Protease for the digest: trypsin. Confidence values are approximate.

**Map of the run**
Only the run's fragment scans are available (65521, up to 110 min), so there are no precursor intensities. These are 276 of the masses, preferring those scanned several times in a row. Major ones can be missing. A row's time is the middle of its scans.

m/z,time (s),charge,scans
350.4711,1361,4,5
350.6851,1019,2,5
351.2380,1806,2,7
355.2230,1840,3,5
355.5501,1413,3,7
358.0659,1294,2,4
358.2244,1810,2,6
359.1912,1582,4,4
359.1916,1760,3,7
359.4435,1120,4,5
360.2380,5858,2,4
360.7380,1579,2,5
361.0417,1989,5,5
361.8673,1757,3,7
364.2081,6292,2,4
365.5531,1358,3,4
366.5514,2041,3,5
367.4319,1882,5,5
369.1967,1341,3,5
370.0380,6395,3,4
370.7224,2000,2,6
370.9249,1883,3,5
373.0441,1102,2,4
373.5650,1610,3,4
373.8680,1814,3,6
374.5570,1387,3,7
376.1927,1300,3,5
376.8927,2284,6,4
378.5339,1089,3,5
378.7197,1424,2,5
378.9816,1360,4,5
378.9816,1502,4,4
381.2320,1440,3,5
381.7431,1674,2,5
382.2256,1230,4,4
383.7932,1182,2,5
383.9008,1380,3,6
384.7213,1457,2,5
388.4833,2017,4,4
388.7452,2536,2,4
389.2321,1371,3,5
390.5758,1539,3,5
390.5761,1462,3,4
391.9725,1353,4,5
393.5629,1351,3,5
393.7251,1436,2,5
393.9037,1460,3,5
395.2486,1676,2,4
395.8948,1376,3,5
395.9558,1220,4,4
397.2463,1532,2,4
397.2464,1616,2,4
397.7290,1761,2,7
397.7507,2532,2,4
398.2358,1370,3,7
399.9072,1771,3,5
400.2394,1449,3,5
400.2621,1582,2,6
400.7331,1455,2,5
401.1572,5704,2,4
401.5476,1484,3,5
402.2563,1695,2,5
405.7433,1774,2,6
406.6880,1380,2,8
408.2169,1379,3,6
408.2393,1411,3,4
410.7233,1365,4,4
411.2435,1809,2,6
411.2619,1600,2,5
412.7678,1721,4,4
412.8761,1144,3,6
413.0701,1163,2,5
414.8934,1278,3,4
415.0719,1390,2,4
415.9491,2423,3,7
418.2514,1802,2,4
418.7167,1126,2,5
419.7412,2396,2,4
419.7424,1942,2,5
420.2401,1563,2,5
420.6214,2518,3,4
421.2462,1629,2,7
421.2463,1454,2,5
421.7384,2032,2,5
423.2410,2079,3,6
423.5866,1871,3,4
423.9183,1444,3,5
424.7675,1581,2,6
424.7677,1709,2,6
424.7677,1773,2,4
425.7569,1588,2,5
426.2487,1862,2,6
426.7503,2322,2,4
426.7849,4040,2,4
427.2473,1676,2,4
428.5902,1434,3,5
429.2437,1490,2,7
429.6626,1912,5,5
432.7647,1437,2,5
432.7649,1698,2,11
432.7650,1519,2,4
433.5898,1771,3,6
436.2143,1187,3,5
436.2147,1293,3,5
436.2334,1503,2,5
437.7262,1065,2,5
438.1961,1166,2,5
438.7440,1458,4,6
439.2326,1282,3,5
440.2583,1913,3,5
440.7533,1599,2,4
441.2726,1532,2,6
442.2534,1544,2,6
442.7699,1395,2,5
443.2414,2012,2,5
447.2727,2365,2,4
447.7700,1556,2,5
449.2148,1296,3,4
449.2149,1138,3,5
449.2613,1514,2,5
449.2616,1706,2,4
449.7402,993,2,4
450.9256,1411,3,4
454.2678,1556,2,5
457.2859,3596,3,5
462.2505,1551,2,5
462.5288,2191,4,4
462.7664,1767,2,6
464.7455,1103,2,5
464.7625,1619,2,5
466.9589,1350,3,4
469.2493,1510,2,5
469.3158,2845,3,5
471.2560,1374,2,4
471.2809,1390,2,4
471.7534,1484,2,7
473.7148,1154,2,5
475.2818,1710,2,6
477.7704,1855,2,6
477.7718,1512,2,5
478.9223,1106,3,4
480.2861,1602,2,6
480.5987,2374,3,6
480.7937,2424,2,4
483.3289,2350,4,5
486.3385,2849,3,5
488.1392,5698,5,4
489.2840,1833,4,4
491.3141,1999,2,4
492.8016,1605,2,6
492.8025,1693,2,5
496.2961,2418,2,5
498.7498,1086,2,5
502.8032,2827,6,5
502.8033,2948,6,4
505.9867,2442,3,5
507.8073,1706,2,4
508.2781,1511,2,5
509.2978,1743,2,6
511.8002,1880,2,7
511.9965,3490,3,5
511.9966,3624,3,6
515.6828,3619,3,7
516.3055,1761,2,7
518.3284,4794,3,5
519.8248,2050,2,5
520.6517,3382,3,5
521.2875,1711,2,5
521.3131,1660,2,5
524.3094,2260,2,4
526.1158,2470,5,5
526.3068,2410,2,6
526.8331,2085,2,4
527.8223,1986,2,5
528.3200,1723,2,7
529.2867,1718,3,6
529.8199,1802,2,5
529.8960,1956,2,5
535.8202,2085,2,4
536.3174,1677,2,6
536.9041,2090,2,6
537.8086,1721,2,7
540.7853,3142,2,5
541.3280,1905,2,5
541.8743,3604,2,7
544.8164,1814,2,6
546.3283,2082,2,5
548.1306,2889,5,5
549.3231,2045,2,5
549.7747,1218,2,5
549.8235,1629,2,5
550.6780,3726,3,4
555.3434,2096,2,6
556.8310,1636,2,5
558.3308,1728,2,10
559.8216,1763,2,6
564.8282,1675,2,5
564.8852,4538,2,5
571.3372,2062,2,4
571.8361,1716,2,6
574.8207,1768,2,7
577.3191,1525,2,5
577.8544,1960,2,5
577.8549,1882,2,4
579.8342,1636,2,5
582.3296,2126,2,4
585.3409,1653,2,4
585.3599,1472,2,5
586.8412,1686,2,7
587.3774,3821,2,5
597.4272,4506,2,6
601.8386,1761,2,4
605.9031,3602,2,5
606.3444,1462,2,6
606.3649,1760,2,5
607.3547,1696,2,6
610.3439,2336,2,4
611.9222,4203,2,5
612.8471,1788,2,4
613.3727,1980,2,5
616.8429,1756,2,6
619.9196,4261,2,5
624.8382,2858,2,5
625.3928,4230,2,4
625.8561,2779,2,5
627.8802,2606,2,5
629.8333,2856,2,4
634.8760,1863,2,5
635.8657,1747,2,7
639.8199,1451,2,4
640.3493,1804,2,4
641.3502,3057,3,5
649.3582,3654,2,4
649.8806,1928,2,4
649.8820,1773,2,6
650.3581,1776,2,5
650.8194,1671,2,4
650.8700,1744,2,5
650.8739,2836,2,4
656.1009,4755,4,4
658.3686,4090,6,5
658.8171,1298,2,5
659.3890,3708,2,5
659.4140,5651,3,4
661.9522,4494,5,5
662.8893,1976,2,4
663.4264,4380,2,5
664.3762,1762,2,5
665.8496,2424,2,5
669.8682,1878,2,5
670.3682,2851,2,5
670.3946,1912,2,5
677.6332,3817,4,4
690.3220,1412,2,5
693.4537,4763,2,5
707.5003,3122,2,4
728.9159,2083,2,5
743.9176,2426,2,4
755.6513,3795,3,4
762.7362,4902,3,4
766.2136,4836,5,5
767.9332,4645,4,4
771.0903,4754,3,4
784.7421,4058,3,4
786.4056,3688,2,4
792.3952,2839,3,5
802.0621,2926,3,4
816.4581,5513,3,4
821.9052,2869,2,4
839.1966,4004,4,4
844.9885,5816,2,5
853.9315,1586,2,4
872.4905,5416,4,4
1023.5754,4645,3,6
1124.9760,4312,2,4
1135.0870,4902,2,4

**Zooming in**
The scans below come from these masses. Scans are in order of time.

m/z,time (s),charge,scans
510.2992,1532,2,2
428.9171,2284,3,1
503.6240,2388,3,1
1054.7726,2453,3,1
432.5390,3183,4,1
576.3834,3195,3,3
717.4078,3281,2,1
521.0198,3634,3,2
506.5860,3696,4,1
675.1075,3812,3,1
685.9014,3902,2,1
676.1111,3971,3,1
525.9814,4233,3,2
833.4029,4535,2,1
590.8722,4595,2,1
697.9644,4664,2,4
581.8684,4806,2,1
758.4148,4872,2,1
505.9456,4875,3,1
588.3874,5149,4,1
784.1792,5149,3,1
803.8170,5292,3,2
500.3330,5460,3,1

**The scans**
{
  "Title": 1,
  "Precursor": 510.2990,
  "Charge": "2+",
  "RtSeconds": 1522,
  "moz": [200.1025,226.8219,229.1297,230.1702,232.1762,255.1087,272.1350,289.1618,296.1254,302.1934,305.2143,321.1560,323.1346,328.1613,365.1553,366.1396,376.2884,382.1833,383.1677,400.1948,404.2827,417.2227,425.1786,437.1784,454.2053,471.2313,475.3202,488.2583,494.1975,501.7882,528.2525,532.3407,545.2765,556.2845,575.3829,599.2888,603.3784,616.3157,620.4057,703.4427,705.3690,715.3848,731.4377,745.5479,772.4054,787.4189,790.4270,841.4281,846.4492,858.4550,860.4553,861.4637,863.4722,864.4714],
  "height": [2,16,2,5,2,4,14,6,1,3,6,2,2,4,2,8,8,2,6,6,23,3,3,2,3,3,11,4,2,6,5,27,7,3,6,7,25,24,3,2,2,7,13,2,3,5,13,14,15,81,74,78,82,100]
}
Fragment assignments: y2 = 289.1618, y3 = 417.2227, y4 = 488.2583, y5 = 545.2765, y6 = 616.3157, b1 = 404.2827, b2 = 475.3202, b3 = 532.3407, b4 = 603.3784, b5 = 731.4377, y2-NH3 = 272.1350, y3-NH3 = 400.1948, y4-NH3 = 471.2313, y5-NH3 = 528.2525, y6-NH3 = 599.2888, a1 = 376.2884, a4 = 575.3829, a5 = 703.4427, precursor-NH3^2 = 501.7882, internal AGA = 200.1025, internal AGAQ = 328.1613, cleaved tag = 305.2143
First choice: [TMTpro]-VAGAQNR
Certainty: confident
Also possible: none

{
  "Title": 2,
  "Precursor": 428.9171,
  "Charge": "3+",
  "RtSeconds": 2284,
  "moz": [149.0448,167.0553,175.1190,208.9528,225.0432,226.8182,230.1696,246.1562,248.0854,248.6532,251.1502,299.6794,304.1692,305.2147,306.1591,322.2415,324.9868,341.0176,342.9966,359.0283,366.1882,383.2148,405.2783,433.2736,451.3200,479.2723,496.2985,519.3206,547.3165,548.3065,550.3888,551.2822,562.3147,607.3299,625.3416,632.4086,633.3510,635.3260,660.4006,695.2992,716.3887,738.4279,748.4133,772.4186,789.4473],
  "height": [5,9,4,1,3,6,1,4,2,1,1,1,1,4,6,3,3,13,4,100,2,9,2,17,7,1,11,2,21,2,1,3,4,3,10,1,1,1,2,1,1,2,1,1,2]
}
Fragment assignments: y1 = 175.1190, y2 = 246.1562, y3 = 383.2148, y4 = 496.2985, y4^2 = 248.6532, y5 = 625.3416, y6 = 738.4279, b1 = 433.2736, b2 = 547.3165, b3 = 660.4006, b4 = 789.4473, y3-NH3 = 366.1882, y4-NH3 = 479.2723, y5-H2O = 607.3299, y5-H2O^2 = 304.1692, b4-NH3 = 772.4186, a1 = 405.2783, a2 = 519.3206, a3 = 632.4086, cleaved tag = 305.2147
First choice: [TMTpro]-QNLELHAR
Certainty: confident
Also possible: none

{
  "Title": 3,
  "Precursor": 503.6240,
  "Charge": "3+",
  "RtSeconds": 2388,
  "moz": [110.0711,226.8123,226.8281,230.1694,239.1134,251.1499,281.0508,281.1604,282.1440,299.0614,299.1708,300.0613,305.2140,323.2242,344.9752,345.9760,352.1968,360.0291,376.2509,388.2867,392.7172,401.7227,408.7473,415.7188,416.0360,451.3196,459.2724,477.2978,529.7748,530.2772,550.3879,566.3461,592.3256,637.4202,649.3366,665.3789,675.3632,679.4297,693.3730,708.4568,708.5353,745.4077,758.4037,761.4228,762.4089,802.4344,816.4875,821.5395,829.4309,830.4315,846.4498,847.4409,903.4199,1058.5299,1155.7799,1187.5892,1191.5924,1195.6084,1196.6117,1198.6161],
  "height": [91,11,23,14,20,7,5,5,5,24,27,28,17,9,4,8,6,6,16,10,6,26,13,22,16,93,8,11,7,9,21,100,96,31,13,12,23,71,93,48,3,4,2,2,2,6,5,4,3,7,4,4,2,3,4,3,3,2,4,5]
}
Fragment assignments: y1 = 451.3196, y2 = 566.3461, y3 = 679.4297, y4 = 816.4875, y4^2 = 408.7473, y5^2 = 459.2724, b1 = 376.2509, b2 = 477.2978, b3 = 592.3256, b4 = 693.3730, b5 = 830.4315, b5^2 = 415.7188, b7^2 = 529.7748, b4-H2O = 675.3632, a4 = 665.3789, a5 = 802.4344, internal TH = 239.1134, internal HL = 251.1499, internal THL = 352.1968, H immonium = 110.0711, cleaved tag = 305.2140, b7^2 iso1 = 530.2772
First choice: [TMTpro]-ATDTHLDK[TMTpro]
Certainty: confident
Also possible: none

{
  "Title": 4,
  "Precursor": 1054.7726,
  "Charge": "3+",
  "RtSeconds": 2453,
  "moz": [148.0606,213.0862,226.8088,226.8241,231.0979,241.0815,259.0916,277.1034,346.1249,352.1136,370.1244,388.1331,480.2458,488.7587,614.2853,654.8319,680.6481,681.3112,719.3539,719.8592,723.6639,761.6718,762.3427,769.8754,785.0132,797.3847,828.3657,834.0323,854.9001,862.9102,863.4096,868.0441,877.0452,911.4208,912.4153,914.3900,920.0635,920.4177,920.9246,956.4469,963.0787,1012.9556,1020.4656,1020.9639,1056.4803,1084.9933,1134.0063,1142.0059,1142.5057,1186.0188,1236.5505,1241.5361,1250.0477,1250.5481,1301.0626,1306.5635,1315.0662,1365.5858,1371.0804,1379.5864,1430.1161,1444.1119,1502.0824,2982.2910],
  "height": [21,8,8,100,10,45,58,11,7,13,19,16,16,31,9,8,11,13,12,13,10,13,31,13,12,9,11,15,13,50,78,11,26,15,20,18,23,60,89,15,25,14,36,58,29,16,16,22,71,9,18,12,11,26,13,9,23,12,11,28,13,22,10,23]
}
Fragment assignments: y1 = 148.0606, y2 = 277.1034, b5^2 = 488.7587, b8^2 = 654.8319, b9^2 = 719.3539, b10^2 = 769.8754, b12^2 = 862.9102, b13^2 = 920.4177, b15^2 = 1020.4656, b18^2 = 1142.0059, b20^2 = 1250.0477, y2-H2O = 259.0916, y3-H2O = 388.1331, b5-NH3^2 = 480.2458, b13-H2O^2 = 911.4208, b20-NH3^2 = 1241.5361, internal SEE = 346.1249, b9^2 iso1 = 719.8592, b12^2 iso1 = 863.4096, b13^2 iso1 = 920.9246, b15^2 iso1 = 1020.9639, b20^2 iso1 = 1250.5481
First choice: [TMTpro]-ERRDDFANETADDAEAGDSEEEEEE
Certainty: probable
Also possible: none

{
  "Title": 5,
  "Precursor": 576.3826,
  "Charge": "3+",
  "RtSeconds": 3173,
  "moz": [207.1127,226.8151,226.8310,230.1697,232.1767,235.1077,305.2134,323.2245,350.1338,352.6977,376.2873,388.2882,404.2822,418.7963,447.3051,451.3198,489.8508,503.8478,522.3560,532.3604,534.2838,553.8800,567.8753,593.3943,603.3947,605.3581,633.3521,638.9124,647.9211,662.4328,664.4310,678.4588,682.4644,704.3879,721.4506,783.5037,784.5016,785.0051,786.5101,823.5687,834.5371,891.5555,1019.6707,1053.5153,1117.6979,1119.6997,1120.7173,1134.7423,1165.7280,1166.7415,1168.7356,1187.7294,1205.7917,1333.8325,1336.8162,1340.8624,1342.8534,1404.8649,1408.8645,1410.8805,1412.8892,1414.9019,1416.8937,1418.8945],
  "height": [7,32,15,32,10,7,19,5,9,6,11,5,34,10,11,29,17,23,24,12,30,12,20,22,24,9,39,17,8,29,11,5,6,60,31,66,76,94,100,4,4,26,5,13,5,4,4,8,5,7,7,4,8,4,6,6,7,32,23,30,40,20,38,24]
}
Fragment assignments: y1 = 451.3198, y2 = 522.3560, y3 = 593.3943, y4 = 664.4310, y5 = 721.4506, y6 = 834.5371, y7 = 891.5555, y8^2 = 662.4328, b1 = 404.2822, b2^2 = 418.7963, b3^2 = 447.3051, b4^2 = 503.8478, b5^2 = 532.3604, b6 = 1134.7423, b6^2 = 567.8753, b7 = 1205.7917, b7^2 = 603.3947, b8^2 = 638.9124, a1 = 376.2873, cleaved tag = 305.2134
First choice: [TMTpro]-VK[TMTpro]GLGAAAK[TMTpro]
Certainty: confident
Also possible: none

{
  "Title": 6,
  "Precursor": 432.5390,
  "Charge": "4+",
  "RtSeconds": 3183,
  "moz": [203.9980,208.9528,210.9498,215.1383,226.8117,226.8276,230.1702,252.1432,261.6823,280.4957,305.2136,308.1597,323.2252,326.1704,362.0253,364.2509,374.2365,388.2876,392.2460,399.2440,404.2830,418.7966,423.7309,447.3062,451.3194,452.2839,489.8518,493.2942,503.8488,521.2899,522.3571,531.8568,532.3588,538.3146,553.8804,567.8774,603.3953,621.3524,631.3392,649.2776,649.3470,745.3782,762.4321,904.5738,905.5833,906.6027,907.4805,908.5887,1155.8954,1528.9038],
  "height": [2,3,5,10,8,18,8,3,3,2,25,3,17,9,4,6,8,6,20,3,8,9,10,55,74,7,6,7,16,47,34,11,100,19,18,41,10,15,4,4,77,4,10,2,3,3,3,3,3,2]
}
The same neutral mass as scan 5, at another charge and at about the same time. The peaks in common include that scan's b2^2, b3^2, b4^2, b5^2, b6^2, b7^2, y1 and y2.
Fragment assignments: y1 = 451.3194, y2 = 522.3571, y2^2 = 261.6823, b1 = 404.2830, b2^2 = 418.7966, b3^2 = 447.3062, b4^2 = 503.8488, b5^2 = 532.3588, b6^2 = 567.8774, b7^2 = 603.3953, cleaved tag = 305.2136
First choice: [TMTpro]-VK[TMTpro]GLGAAAK[TMTpro]
Certainty: confident
Also possible: none

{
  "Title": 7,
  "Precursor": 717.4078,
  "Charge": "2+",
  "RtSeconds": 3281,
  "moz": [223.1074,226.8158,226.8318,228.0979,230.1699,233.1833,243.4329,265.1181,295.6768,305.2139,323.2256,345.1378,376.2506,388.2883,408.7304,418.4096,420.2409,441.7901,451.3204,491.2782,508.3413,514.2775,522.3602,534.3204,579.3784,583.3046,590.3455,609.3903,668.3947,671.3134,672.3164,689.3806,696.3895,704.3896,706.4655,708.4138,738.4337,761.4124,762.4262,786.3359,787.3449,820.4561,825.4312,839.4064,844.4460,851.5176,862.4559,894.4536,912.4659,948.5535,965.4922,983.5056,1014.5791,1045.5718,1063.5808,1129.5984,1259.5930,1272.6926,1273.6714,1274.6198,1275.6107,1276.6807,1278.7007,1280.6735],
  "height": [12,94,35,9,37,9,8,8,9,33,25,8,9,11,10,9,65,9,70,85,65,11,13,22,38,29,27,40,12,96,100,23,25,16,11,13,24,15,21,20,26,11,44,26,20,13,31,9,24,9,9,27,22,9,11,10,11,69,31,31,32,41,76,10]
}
Fragment assignments: y1 = 451.3204, y2 = 522.3602, y3 = 609.3903, y4 = 738.4337, y5 = 851.5176, y6 = 1014.5791, b1 = 420.2409, b2 = 583.3046, b3 = 696.3895, b4 = 825.4312, b5 = 912.4659, b6 = 983.5056, b5-H2O = 894.4536, b6-H2O = 965.4922, a3 = 668.3947, cleaved tag = 305.2139
First choice: [TMTpro]-DYLQ[Deamidated]SAK[TMTpro]
Certainty: confident
Also possible: none

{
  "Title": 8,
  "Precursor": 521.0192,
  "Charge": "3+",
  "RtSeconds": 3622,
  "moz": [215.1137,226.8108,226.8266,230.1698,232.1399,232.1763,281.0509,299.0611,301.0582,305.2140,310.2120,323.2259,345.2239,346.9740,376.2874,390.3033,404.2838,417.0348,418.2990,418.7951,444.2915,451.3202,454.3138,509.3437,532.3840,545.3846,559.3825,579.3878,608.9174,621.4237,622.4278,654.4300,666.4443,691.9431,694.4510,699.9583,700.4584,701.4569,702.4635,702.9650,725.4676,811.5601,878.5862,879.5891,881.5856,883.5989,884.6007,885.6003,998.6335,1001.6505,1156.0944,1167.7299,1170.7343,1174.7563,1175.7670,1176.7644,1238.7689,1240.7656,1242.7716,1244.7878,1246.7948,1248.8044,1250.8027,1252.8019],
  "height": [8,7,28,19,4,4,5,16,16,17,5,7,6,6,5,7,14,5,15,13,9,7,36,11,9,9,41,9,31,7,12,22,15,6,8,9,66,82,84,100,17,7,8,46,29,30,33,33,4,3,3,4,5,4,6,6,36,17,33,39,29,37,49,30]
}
Fragment assignments: y2 = 232.1399, y3 = 345.2239, y4 = 444.2915, y6 = 654.4300, y7 = 725.4676, y8^2 = 579.3878, b1 = 404.2838, b2^2 = 418.7951, b3^2 = 454.3138, b5^2 = 559.3825, b6^2 = 608.9174, y2-NH3 = 215.1137, a1 = 376.2874, cleaved tag = 305.2140
First choice: [TMTpro]-VK[TMTpro]APIVIGR
Certainty: confident
Also possible: none

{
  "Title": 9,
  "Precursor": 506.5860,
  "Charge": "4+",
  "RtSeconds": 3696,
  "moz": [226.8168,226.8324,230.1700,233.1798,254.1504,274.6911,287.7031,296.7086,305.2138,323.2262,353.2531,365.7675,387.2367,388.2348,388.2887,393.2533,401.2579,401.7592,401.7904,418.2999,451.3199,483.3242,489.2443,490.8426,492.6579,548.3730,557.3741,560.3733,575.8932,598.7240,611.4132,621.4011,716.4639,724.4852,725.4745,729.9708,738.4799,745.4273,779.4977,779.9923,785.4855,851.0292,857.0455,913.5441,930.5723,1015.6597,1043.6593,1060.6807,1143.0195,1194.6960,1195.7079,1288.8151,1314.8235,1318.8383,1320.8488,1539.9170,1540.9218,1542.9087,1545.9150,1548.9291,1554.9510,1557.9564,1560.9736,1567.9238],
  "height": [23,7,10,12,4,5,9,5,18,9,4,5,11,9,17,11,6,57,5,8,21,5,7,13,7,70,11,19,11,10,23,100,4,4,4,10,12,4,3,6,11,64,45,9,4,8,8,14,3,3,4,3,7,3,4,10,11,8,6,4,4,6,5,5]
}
Fragment assignments: y1 = 451.3199, y2 = 548.3730, y2^2 = 274.6911, y3^2 = 490.8426, y5^2 = 575.8932, y6^2 = 611.4132, y8^2 = 725.4745, b1 = 418.2999, b2^2 = 287.7031, b4^2 = 401.7592, b6 = 930.5723, b7 = 1043.6593, b8^2 = 738.4799, b8^3 = 492.6579, y7-H2O = 1318.8383, y8-H2O^2 = 716.4639, b2-NH3 = 557.3741, b4-NH3 = 785.4855, b6-NH3 = 913.5441, b8-NH3^2 = 729.9708, a7 = 1015.6597, cleaved tag = 305.2138
First choice: [TMTpro]-IRLDAGLK[TMTpro]PK[TMTpro]
Certainty: confident
Also possible: none

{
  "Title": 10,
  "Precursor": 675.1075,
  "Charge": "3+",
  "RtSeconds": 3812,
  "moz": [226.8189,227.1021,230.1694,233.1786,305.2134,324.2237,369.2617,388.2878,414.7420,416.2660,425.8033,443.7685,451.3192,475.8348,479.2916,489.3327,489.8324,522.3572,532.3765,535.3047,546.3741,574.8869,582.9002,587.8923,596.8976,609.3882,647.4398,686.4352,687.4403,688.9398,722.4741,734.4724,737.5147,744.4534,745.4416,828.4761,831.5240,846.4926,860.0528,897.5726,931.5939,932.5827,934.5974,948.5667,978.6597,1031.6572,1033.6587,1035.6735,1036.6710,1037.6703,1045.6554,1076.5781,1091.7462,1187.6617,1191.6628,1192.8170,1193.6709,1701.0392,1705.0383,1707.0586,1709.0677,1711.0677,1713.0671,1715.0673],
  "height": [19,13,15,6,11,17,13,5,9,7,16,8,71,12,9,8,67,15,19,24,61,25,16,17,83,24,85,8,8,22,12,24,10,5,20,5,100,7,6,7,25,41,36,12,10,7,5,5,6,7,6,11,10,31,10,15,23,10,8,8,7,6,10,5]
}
Fragment assignments: y1 = 451.3192, y3 = 647.4398, y3^2 = 324.2237, y4 = 734.4724, y5 = 831.5240, y5^2 = 416.2660, y7 = 1045.6554, b1 = 737.5147, b1^2 = 369.2617, b2^2 = 425.8033, b3 = 978.6597, b3^2 = 489.8324, b4 = 1091.7462, b4^2 = 546.3741, b5^2 = 596.8976, b7^2 = 688.9398, y2-H2O = 532.3765, b5-H2O^2 = 587.8923, cleaved tag = 305.2134
First choice: [TMTpro]-K[TMTpro]LQLTPSPVK[TMTpro]
Certainty: confident
Also possible: none
Likely also present: [TMTpro]-TEPLTETPELSAK[TMTpro]/3 at m/z 675.38, with y2 = 522.3572, b2 = 535.3047, y3 = 609.3882, y4 = 722.4741, b4 = 745.4416, b5 = 846.4926, y6 = 948.5667, b7 = 1076.5781

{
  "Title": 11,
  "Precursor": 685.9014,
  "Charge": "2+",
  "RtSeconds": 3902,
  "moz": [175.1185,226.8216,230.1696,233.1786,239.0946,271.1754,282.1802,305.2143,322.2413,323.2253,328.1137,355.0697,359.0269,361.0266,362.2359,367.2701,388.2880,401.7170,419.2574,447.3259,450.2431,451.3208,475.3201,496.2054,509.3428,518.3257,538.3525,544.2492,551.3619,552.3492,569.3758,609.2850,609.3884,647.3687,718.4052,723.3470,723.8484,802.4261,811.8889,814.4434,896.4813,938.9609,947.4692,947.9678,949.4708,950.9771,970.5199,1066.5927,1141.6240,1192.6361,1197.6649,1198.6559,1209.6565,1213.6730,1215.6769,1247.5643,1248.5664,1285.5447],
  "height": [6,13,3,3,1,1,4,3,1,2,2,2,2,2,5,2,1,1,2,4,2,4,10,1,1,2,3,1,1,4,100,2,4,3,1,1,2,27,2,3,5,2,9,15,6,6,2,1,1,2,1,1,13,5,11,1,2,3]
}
Fragment assignments: y1 = 175.1185, y5 = 569.3758, y8 = 896.4813, b1 = 362.2359, b2 = 475.3201, b5 = 802.4261, b7 = 970.5199, y2-NH3 = 271.1754, y5-NH3 = 552.3492, a2 = 447.3259, internal PAL = 282.1802, internal PDD = 328.1137, internal PDDPA = 496.2054, internal PDDPAL = 609.2850, cleaved tag = 305.2143
First choice: [TMTpro]-GLPDDPALIR
Certainty: confident
Also possible: none

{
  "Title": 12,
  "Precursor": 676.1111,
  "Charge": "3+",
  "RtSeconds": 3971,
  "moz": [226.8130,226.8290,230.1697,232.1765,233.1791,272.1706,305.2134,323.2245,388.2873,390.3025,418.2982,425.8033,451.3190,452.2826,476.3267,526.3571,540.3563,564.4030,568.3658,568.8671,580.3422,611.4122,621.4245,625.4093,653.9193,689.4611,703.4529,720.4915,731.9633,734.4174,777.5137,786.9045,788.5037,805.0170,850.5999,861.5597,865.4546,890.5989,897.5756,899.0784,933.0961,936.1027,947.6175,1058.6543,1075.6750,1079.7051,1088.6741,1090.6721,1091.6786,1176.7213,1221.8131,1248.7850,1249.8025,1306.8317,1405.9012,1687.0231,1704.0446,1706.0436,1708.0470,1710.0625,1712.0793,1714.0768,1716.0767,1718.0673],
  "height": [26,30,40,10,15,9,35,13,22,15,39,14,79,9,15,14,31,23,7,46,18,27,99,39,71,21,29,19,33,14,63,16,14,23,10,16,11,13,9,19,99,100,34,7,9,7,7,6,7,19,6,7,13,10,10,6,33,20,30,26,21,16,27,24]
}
Fragment assignments: y1 = 451.3190, y2 = 564.4030, y3 = 621.4245, y4 = 720.4915, y5 = 777.5137, y6 = 890.5989, y7 = 947.6175, y8 = 1075.6750, y9 = 1176.7213, y10^2 = 805.0170, b1 = 418.2982, b2 = 850.5999, b2^2 = 425.8033, b3^2 = 476.3267, b4 = 1079.7051, b4^2 = 540.3563, b5^2 = 568.8671, b6 = 1249.8025, b6^2 = 625.4093, b7 = 1306.8317, b7^2 = 653.9193, b8 = 1405.9012, b8^2 = 703.4529, b9^2 = 731.9633, b10^2 = 788.5037, y8-NH3 = 1058.6543, a1 = 390.3025, a6 = 1221.8131, cleaved tag = 305.2134
First choice: [TMTpro]-IK[TMTpro]TQGLGVGLK[TMTpro]
Certainty: likely
Also possible: [TMTpro]-LK[TMTpro]TQGLGVGLK[TMTpro] [unlikely]
These differ only by I and L, which have the same mass.

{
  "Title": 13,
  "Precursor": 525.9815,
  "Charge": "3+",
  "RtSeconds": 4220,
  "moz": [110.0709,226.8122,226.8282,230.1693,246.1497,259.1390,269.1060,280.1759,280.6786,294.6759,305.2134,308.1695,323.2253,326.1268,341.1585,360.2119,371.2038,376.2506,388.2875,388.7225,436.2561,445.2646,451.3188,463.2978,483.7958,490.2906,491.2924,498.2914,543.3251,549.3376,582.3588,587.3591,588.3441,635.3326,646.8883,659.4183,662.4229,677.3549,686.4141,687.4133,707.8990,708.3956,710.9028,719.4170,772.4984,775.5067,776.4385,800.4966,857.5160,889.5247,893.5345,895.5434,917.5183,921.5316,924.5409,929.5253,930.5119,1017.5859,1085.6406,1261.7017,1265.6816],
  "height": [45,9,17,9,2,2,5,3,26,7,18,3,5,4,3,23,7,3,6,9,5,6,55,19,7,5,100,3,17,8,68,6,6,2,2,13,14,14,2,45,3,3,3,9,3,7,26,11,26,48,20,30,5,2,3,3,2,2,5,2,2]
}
Fragment assignments: y1 = 451.3188, y2 = 582.3588, y3 = 719.4170, y3^2 = 360.2119, y4 = 776.4385, y4^2 = 388.7225, y5 = 889.5247, y5^2 = 445.2646, y7 = 1085.6406, y7^2 = 543.3251, b1 = 491.2924, b2 = 588.3441, b3 = 687.4133, b4 = 800.4966, b5 = 857.5160, a1 = 463.2978, a3 = 659.4183, a4 = 772.4984, internal HM = 269.1060, internal IGH = 308.1695, internal GHM = 326.1268, internal PVIGHM = 635.3326, H immonium = 110.0709, cleaved tag = 305.2134
First choice: [TMTpro]-WPVIGHMK[TMTpro]
Certainty: confident
Also possible: none

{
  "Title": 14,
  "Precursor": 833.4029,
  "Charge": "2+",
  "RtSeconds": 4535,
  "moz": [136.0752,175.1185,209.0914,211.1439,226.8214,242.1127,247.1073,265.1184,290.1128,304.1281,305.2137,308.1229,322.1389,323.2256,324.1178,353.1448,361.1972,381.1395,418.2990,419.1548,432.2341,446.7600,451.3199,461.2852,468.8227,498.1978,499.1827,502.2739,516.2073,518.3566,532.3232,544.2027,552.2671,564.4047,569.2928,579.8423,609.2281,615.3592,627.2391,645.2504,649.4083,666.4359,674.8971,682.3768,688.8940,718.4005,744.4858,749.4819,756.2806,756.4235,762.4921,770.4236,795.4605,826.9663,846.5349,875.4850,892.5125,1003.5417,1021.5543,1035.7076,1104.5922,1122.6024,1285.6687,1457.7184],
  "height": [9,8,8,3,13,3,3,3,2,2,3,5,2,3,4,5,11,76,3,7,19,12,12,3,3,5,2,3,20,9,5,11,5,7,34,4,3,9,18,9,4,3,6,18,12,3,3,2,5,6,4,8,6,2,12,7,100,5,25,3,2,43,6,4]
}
Fragment assignments: nothing assigned
First choice: no peptide assigned

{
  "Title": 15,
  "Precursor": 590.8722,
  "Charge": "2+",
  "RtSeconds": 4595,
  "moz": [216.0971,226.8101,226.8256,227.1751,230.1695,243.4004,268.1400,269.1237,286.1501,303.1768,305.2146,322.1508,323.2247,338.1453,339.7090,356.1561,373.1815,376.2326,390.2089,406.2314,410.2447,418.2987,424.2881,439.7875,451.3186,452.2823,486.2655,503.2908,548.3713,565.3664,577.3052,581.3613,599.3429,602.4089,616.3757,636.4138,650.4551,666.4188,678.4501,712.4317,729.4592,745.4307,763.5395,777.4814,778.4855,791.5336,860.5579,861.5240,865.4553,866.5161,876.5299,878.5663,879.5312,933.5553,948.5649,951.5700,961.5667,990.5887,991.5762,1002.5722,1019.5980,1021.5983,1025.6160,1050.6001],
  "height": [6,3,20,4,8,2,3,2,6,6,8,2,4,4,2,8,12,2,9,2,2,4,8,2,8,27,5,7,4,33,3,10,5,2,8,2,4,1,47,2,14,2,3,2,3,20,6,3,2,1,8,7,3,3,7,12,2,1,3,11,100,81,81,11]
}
Fragment assignments: y2 = 303.1768, y3 = 390.2089, y4 = 503.2908, y5 = 616.3757, y6 = 729.4592, b1 = 452.2823, b2 = 565.3664, b3 = 678.4501, b4 = 791.5336, b5 = 878.5663, y2-NH3 = 286.1501, y3-NH3 = 373.1815, y4-NH3 = 486.2655, y6-NH3 = 712.4317, b5-H2O = 860.5579, a1 = 424.2881, a3 = 650.4551, a4 = 763.5395, cleaved tag = 305.2146
First choice: [TMTpro]-FILLSQR
Certainty: confident
Also possible: none

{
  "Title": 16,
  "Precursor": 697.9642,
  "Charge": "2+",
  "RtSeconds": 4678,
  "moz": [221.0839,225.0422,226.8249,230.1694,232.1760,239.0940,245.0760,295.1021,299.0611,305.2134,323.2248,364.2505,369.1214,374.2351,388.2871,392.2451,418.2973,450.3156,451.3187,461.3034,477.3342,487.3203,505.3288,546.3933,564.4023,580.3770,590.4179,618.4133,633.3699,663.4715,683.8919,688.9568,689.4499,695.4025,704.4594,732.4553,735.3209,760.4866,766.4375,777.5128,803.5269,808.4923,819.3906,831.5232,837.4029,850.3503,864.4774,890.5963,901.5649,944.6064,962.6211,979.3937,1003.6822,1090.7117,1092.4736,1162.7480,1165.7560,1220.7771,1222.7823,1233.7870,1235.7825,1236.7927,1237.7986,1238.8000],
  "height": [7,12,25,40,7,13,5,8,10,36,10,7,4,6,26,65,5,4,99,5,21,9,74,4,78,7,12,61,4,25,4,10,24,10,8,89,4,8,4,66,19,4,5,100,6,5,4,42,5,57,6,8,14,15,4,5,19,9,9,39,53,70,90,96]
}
Fragment assignments: y1 = 451.3187, y2 = 564.4023, y3 = 663.4715, y4 = 777.5128, y5 = 890.5963, y6 = 1003.6822, b1 = 392.2451, b2 = 505.3288, b3 = 618.4133, b4 = 732.4553, b5 = 831.5232, b6 = 944.6064, y2-H2O = 546.3933, y4-NH3 = 760.4866, b2-H2O = 487.3203, a1 = 364.2505, a2 = 477.3342, a3 = 590.4179, a4 = 704.4594, a5 = 803.5269, precursor-H2O^2 = 688.9568, precursor-NH3^2 = 689.4499, cleaved tag = 305.2134
First choice: [TMTpro]-SIINVLK[TMTpro]
Certainty: probable
Also possible: none

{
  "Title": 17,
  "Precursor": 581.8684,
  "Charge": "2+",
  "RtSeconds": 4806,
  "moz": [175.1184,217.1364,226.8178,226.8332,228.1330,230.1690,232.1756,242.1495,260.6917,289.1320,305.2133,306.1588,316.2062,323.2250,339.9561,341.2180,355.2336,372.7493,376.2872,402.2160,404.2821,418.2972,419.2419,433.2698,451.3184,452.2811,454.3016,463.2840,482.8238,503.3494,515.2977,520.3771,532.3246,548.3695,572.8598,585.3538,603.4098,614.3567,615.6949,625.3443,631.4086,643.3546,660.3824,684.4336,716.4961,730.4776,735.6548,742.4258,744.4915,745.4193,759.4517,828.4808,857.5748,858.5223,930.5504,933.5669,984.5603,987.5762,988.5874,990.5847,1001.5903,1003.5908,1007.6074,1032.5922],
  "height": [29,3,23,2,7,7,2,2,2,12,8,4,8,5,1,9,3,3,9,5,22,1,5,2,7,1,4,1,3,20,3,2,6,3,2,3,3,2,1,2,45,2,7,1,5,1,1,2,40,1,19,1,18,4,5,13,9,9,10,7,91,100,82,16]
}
Fragment assignments: y1 = 175.1184, y2 = 306.1588, y3 = 419.2419, y4 = 532.3246, y5 = 660.3824, y6 = 759.4517, b1 = 404.2821, b2 = 503.3494, b3 = 631.4086, b4 = 744.4915, b5 = 857.5748, y2-NH3 = 289.1320, y3-NH3 = 402.2160, y4-NH3 = 515.2977, y5-NH3 = 643.3546, y6-NH3 = 742.4258, a1 = 376.2872, a3 = 603.4098, a4 = 716.4961, precursor-H2O^2 = 572.8598, internal VQL = 341.2180, internal QLL = 355.2336, internal VQLL = 454.3016, cleaved tag = 305.2133
First choice: [TMTpro]-VVQLLMR
Certainty: confident
Also possible: none

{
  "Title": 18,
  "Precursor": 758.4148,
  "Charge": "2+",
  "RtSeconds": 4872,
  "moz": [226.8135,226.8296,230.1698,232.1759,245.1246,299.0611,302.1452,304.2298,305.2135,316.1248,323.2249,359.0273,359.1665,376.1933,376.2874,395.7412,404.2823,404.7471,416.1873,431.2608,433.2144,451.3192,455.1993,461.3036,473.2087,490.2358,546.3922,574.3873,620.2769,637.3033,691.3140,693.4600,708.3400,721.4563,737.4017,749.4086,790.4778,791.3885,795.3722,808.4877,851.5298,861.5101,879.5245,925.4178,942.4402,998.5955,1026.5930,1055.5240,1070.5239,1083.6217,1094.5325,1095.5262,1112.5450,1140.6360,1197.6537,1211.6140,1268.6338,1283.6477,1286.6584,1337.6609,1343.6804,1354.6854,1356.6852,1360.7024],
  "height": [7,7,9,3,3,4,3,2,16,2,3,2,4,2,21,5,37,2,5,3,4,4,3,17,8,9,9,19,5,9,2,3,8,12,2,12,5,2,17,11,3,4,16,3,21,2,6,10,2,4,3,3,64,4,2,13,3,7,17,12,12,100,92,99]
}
Fragment assignments: y4 = 376.1933, y5 = 433.2144, y6 = 490.2358, y7 = 637.3033, y8 = 708.3400, y9 = 795.3722, y10 = 942.4402, y11 = 1055.5240, y12 = 1112.5450, b1 = 404.2823, b2 = 461.3036, b3 = 574.3873, b4 = 721.4563, b5 = 808.4877, b6 = 879.5245, b7 = 1026.5930, b8 = 1083.6217, b9 = 1140.6360, b10 = 1197.6537, y2-NH3 = 245.1246, y3-NH3 = 302.1452, y4-NH3 = 359.1665, y5-NH3 = 416.1873, y6-NH3 = 473.2087, y7-NH3 = 620.2769, y8-NH3 = 691.3140, y10-NH3 = 925.4178, y12-H2O = 1094.5325, y12-NH3 = 1095.5262, b5-H2O = 790.4778, b6-H2O = 861.5101, a1 = 376.2874, a3 = 546.3922, a4 = 693.4600, a6 = 851.5298, a7 = 998.5955, precursor-H2O^2 = 749.4086, cleaved tag = 305.2135
First choice: [TMTpro]-VGLFSAFGGGGSR
Certainty: confident
Also possible: none

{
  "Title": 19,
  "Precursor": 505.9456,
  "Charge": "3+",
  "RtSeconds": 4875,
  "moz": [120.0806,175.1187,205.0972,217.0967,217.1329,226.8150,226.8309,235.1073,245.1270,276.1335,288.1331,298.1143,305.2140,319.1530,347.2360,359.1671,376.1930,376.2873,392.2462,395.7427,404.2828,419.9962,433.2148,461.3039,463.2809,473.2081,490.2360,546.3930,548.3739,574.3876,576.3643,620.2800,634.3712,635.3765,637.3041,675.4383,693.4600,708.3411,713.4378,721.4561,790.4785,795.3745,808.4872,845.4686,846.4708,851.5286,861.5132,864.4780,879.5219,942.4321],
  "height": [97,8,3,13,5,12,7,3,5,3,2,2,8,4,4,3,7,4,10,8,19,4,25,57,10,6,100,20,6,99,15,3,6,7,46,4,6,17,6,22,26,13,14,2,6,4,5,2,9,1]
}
Same neutral mass as scan 18, at another charge and at about the same time. The peaks in common include scan 18's b5, b6, y4, y5, y6, y7, y8 and y9.
Fragment assignments: y1 = 175.1187, y4 = 376.1930, y5 = 433.2148, y6 = 490.2360, y7 = 637.3041, y7^2 = 319.1530, y8 = 708.3411, y9 = 795.3745, b1 = 404.2828, b2 = 461.3039, b3 = 574.3876, b4 = 721.4561, b5 = 808.4872, b6 = 879.5219, y2-NH3 = 245.1270, y4-NH3 = 359.1671, y6-NH3 = 473.2081, y7-NH3 = 620.2800, b5-H2O = 790.4785, b6-H2O = 861.5132, a1 = 376.2873, a3 = 546.3930, a4 = 693.4600, a6 = 851.5286, internal FG = 205.0972, internal FS-H2O = 217.0967, internal FS = 235.1073, internal AFG = 276.1335, F immonium = 120.0806, cleaved tag = 305.2140
First choice: [TMTpro]-VGLFSAFGGGGSR
Certainty: confident
Also possible: none

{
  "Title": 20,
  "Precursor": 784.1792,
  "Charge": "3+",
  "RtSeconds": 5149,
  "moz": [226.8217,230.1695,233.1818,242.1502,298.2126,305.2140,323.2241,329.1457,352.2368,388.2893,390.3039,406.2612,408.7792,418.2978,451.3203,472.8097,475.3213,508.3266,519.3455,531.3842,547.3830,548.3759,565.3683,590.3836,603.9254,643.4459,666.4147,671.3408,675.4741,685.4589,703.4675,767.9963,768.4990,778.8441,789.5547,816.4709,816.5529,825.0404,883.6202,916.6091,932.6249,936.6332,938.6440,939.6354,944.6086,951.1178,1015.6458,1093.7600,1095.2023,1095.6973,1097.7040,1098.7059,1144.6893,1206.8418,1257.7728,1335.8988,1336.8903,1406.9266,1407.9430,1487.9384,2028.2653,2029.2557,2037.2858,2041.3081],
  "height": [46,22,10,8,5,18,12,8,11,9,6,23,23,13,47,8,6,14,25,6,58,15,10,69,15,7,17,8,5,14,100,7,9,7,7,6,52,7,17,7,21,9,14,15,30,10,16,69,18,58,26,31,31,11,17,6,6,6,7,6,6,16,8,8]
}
Fragment assignments: y1 = 451.3203, y2 = 883.6202, y4 = 1093.7600, y4^2 = 547.3830, y5 = 1206.8418, y5^2 = 603.9254, y7 = 1406.9266, y8^2 = 767.9963, b1 = 406.2612, b2 = 519.3455, b3 = 590.3836, b4 = 703.4675, b5 = 816.5529, b6 = 944.6086, b7 = 1015.6458, b8 = 1144.6893, b9 = 1257.7728, b4-H2O = 685.4589, a4 = 675.4741, a6 = 916.6091, internal LQ = 242.1502, internal LAL = 298.2126, internal QAE = 329.1457, internal PLK[TMTpro] = 643.4459, cleaved tag = 305.2140, y8^2 iso1 = 768.4990
First choice: [TMTpro]-TLALLQAELPLK[TMTpro]K[TMTpro]
Certainty: confident
Also possible: none

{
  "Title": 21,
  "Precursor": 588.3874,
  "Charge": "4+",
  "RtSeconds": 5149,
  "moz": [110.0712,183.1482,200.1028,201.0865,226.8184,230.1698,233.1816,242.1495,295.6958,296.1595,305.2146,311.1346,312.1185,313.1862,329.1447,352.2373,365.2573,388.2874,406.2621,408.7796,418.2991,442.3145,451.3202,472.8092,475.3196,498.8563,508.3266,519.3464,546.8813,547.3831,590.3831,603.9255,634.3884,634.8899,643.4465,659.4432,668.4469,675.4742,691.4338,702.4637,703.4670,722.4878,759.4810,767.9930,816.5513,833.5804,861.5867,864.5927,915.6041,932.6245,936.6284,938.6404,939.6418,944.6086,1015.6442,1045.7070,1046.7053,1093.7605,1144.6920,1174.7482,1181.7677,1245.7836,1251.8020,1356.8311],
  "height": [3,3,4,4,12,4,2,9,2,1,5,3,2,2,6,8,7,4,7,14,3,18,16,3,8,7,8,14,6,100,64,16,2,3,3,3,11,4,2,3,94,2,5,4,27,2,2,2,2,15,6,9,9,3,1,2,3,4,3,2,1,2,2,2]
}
Same neutral mass as scan 20, at another charge and at about the same time. Recurring here: that scan's b6, b7, b8, y1, y4, y4^2, y5^2 and y8^2.
Fragment assignments: y1 = 451.3202, y2^2 = 442.3145, y3^2 = 498.8563, y4 = 1093.7605, y4^2 = 547.3831, y4^3 = 365.2573, y5^2 = 603.9255, y6^2 = 668.4469, y8^2 = 767.9930, b1 = 406.2621, b2 = 519.3464, b3 = 590.3831, b4 = 703.4670, b5 = 816.5513, b6 = 944.6086, b7 = 1015.6442, b8 = 1144.6920, y6-H2O^2 = 659.4432, y8-NH3^2 = 759.4810, a4 = 675.4742, internal QA = 200.1028, internal AE = 201.0865, internal LQ = 242.1495, internal QAE-H2O = 311.1346, internal LQA = 313.1862, internal QAE = 329.1447, internal PLK[TMTpro] = 643.4465, cleaved tag = 305.2146
First choice: [TMTpro]-TLALLQAELPLK[TMTpro]K[TMTpro]
Certainty: confident
Also possible: none

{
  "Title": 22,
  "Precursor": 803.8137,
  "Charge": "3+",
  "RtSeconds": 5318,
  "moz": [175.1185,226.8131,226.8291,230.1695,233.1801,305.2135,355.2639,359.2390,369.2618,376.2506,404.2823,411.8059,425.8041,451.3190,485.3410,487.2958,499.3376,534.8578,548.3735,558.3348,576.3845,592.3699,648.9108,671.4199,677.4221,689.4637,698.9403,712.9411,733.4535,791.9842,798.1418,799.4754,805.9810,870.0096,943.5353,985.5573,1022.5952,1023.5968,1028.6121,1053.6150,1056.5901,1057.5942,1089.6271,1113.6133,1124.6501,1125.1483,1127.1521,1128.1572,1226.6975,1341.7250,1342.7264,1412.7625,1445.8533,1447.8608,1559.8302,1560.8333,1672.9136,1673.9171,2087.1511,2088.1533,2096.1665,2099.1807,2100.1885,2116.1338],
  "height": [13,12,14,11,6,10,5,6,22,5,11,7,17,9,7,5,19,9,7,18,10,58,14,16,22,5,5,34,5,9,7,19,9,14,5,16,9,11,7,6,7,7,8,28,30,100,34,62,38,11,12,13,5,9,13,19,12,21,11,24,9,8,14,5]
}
Fragment assignments: y1 = 175.1185, y3 = 359.2390, y4 = 487.2958, y5 = 558.3348, y6 = 671.4199, y7 = 799.4754, y8 = 985.5573, y9 = 1056.5901, y10 = 1113.6133, y11 = 1226.6975, y12 = 1341.7250, y13 = 1412.7625, y14 = 1559.8302, y15 = 1672.9136, b1^2 = 369.2618, b2^2 = 425.8041, b3^2 = 499.3376, b4^2 = 534.8578, b5^2 = 592.3699, b6^2 = 648.9108, b7^2 = 677.4221, b8^2 = 712.9411, b9^2 = 805.9810, b10^2 = 870.0096, precursor-NH3^3 = 798.1418, cleaved tag = 305.2135, y9 iso1 = 1057.5942, y12 iso1 = 1342.7264, y14 iso1 = 1560.8333, y15 iso1 = 1673.9171
First choice: [TMTpro]-K[TMTpro]IFADLGAWQIAQLAR
Certainty: confident
Also possible: none

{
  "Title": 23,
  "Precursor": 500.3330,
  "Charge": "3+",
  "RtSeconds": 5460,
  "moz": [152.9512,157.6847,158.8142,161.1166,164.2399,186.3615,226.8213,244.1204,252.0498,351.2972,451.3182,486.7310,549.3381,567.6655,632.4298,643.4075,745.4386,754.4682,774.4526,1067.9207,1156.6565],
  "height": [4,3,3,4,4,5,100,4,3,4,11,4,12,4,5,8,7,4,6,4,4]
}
Fragment assignments: nothing assigned
First choice: no peptide assigned

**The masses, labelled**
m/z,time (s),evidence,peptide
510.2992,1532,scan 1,[TMTpro]-VAGAQNR
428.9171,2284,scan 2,[TMTpro]-QNLELHAR
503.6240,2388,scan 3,[TMTpro]-ATDTHLDK[TMTpro]
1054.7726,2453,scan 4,[TMTpro]-ERRDDFANETADDAEAGDSEEEEEE
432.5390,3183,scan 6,[TMTpro]-VK[TMTpro]GLGAAAK[TMTpro]
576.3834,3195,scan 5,[TMTpro]-VK[TMTpro]GLGAAAK[TMTpro]
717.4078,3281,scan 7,[TMTpro]-DYLQ[Deamidated]SAK[TMTpro]
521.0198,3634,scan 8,[TMTpro]-VK[TMTpro]APIVIGR
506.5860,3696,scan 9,[TMTpro]-IRLDAGLK[TMTpro]PK[TMTpro]
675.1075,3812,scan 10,[TMTpro]-K[TMTpro]LQLTPSPVK[TMTpro]
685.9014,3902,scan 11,[TMTpro]-GLPDDPALIR
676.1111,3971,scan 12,[TMTpro]-IK[TMTpro]TQGLGVGLK[TMTpro] (I or L uncertain)
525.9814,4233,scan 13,[TMTpro]-WPVIGHMK[TMTpro]
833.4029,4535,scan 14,unassigned
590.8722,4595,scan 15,[TMTpro]-FILLSQR
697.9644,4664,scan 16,[TMTpro]-SIINVLK[TMTpro]
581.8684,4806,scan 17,[TMTpro]-VVQLLMR
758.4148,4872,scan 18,[TMTpro]-VGLFSAFGGGGSR
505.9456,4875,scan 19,[TMTpro]-VGLFSAFGGGGSR
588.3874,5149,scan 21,[TMTpro]-TLALLQAELPLK[TMTpro]K[TMTpro]
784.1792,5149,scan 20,[TMTpro]-TLALLQAELPLK[TMTpro]K[TMTpro]
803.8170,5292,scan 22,[TMTpro]-K[TMTpro]IFADLGAWQIAQLAR
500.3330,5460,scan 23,unassigned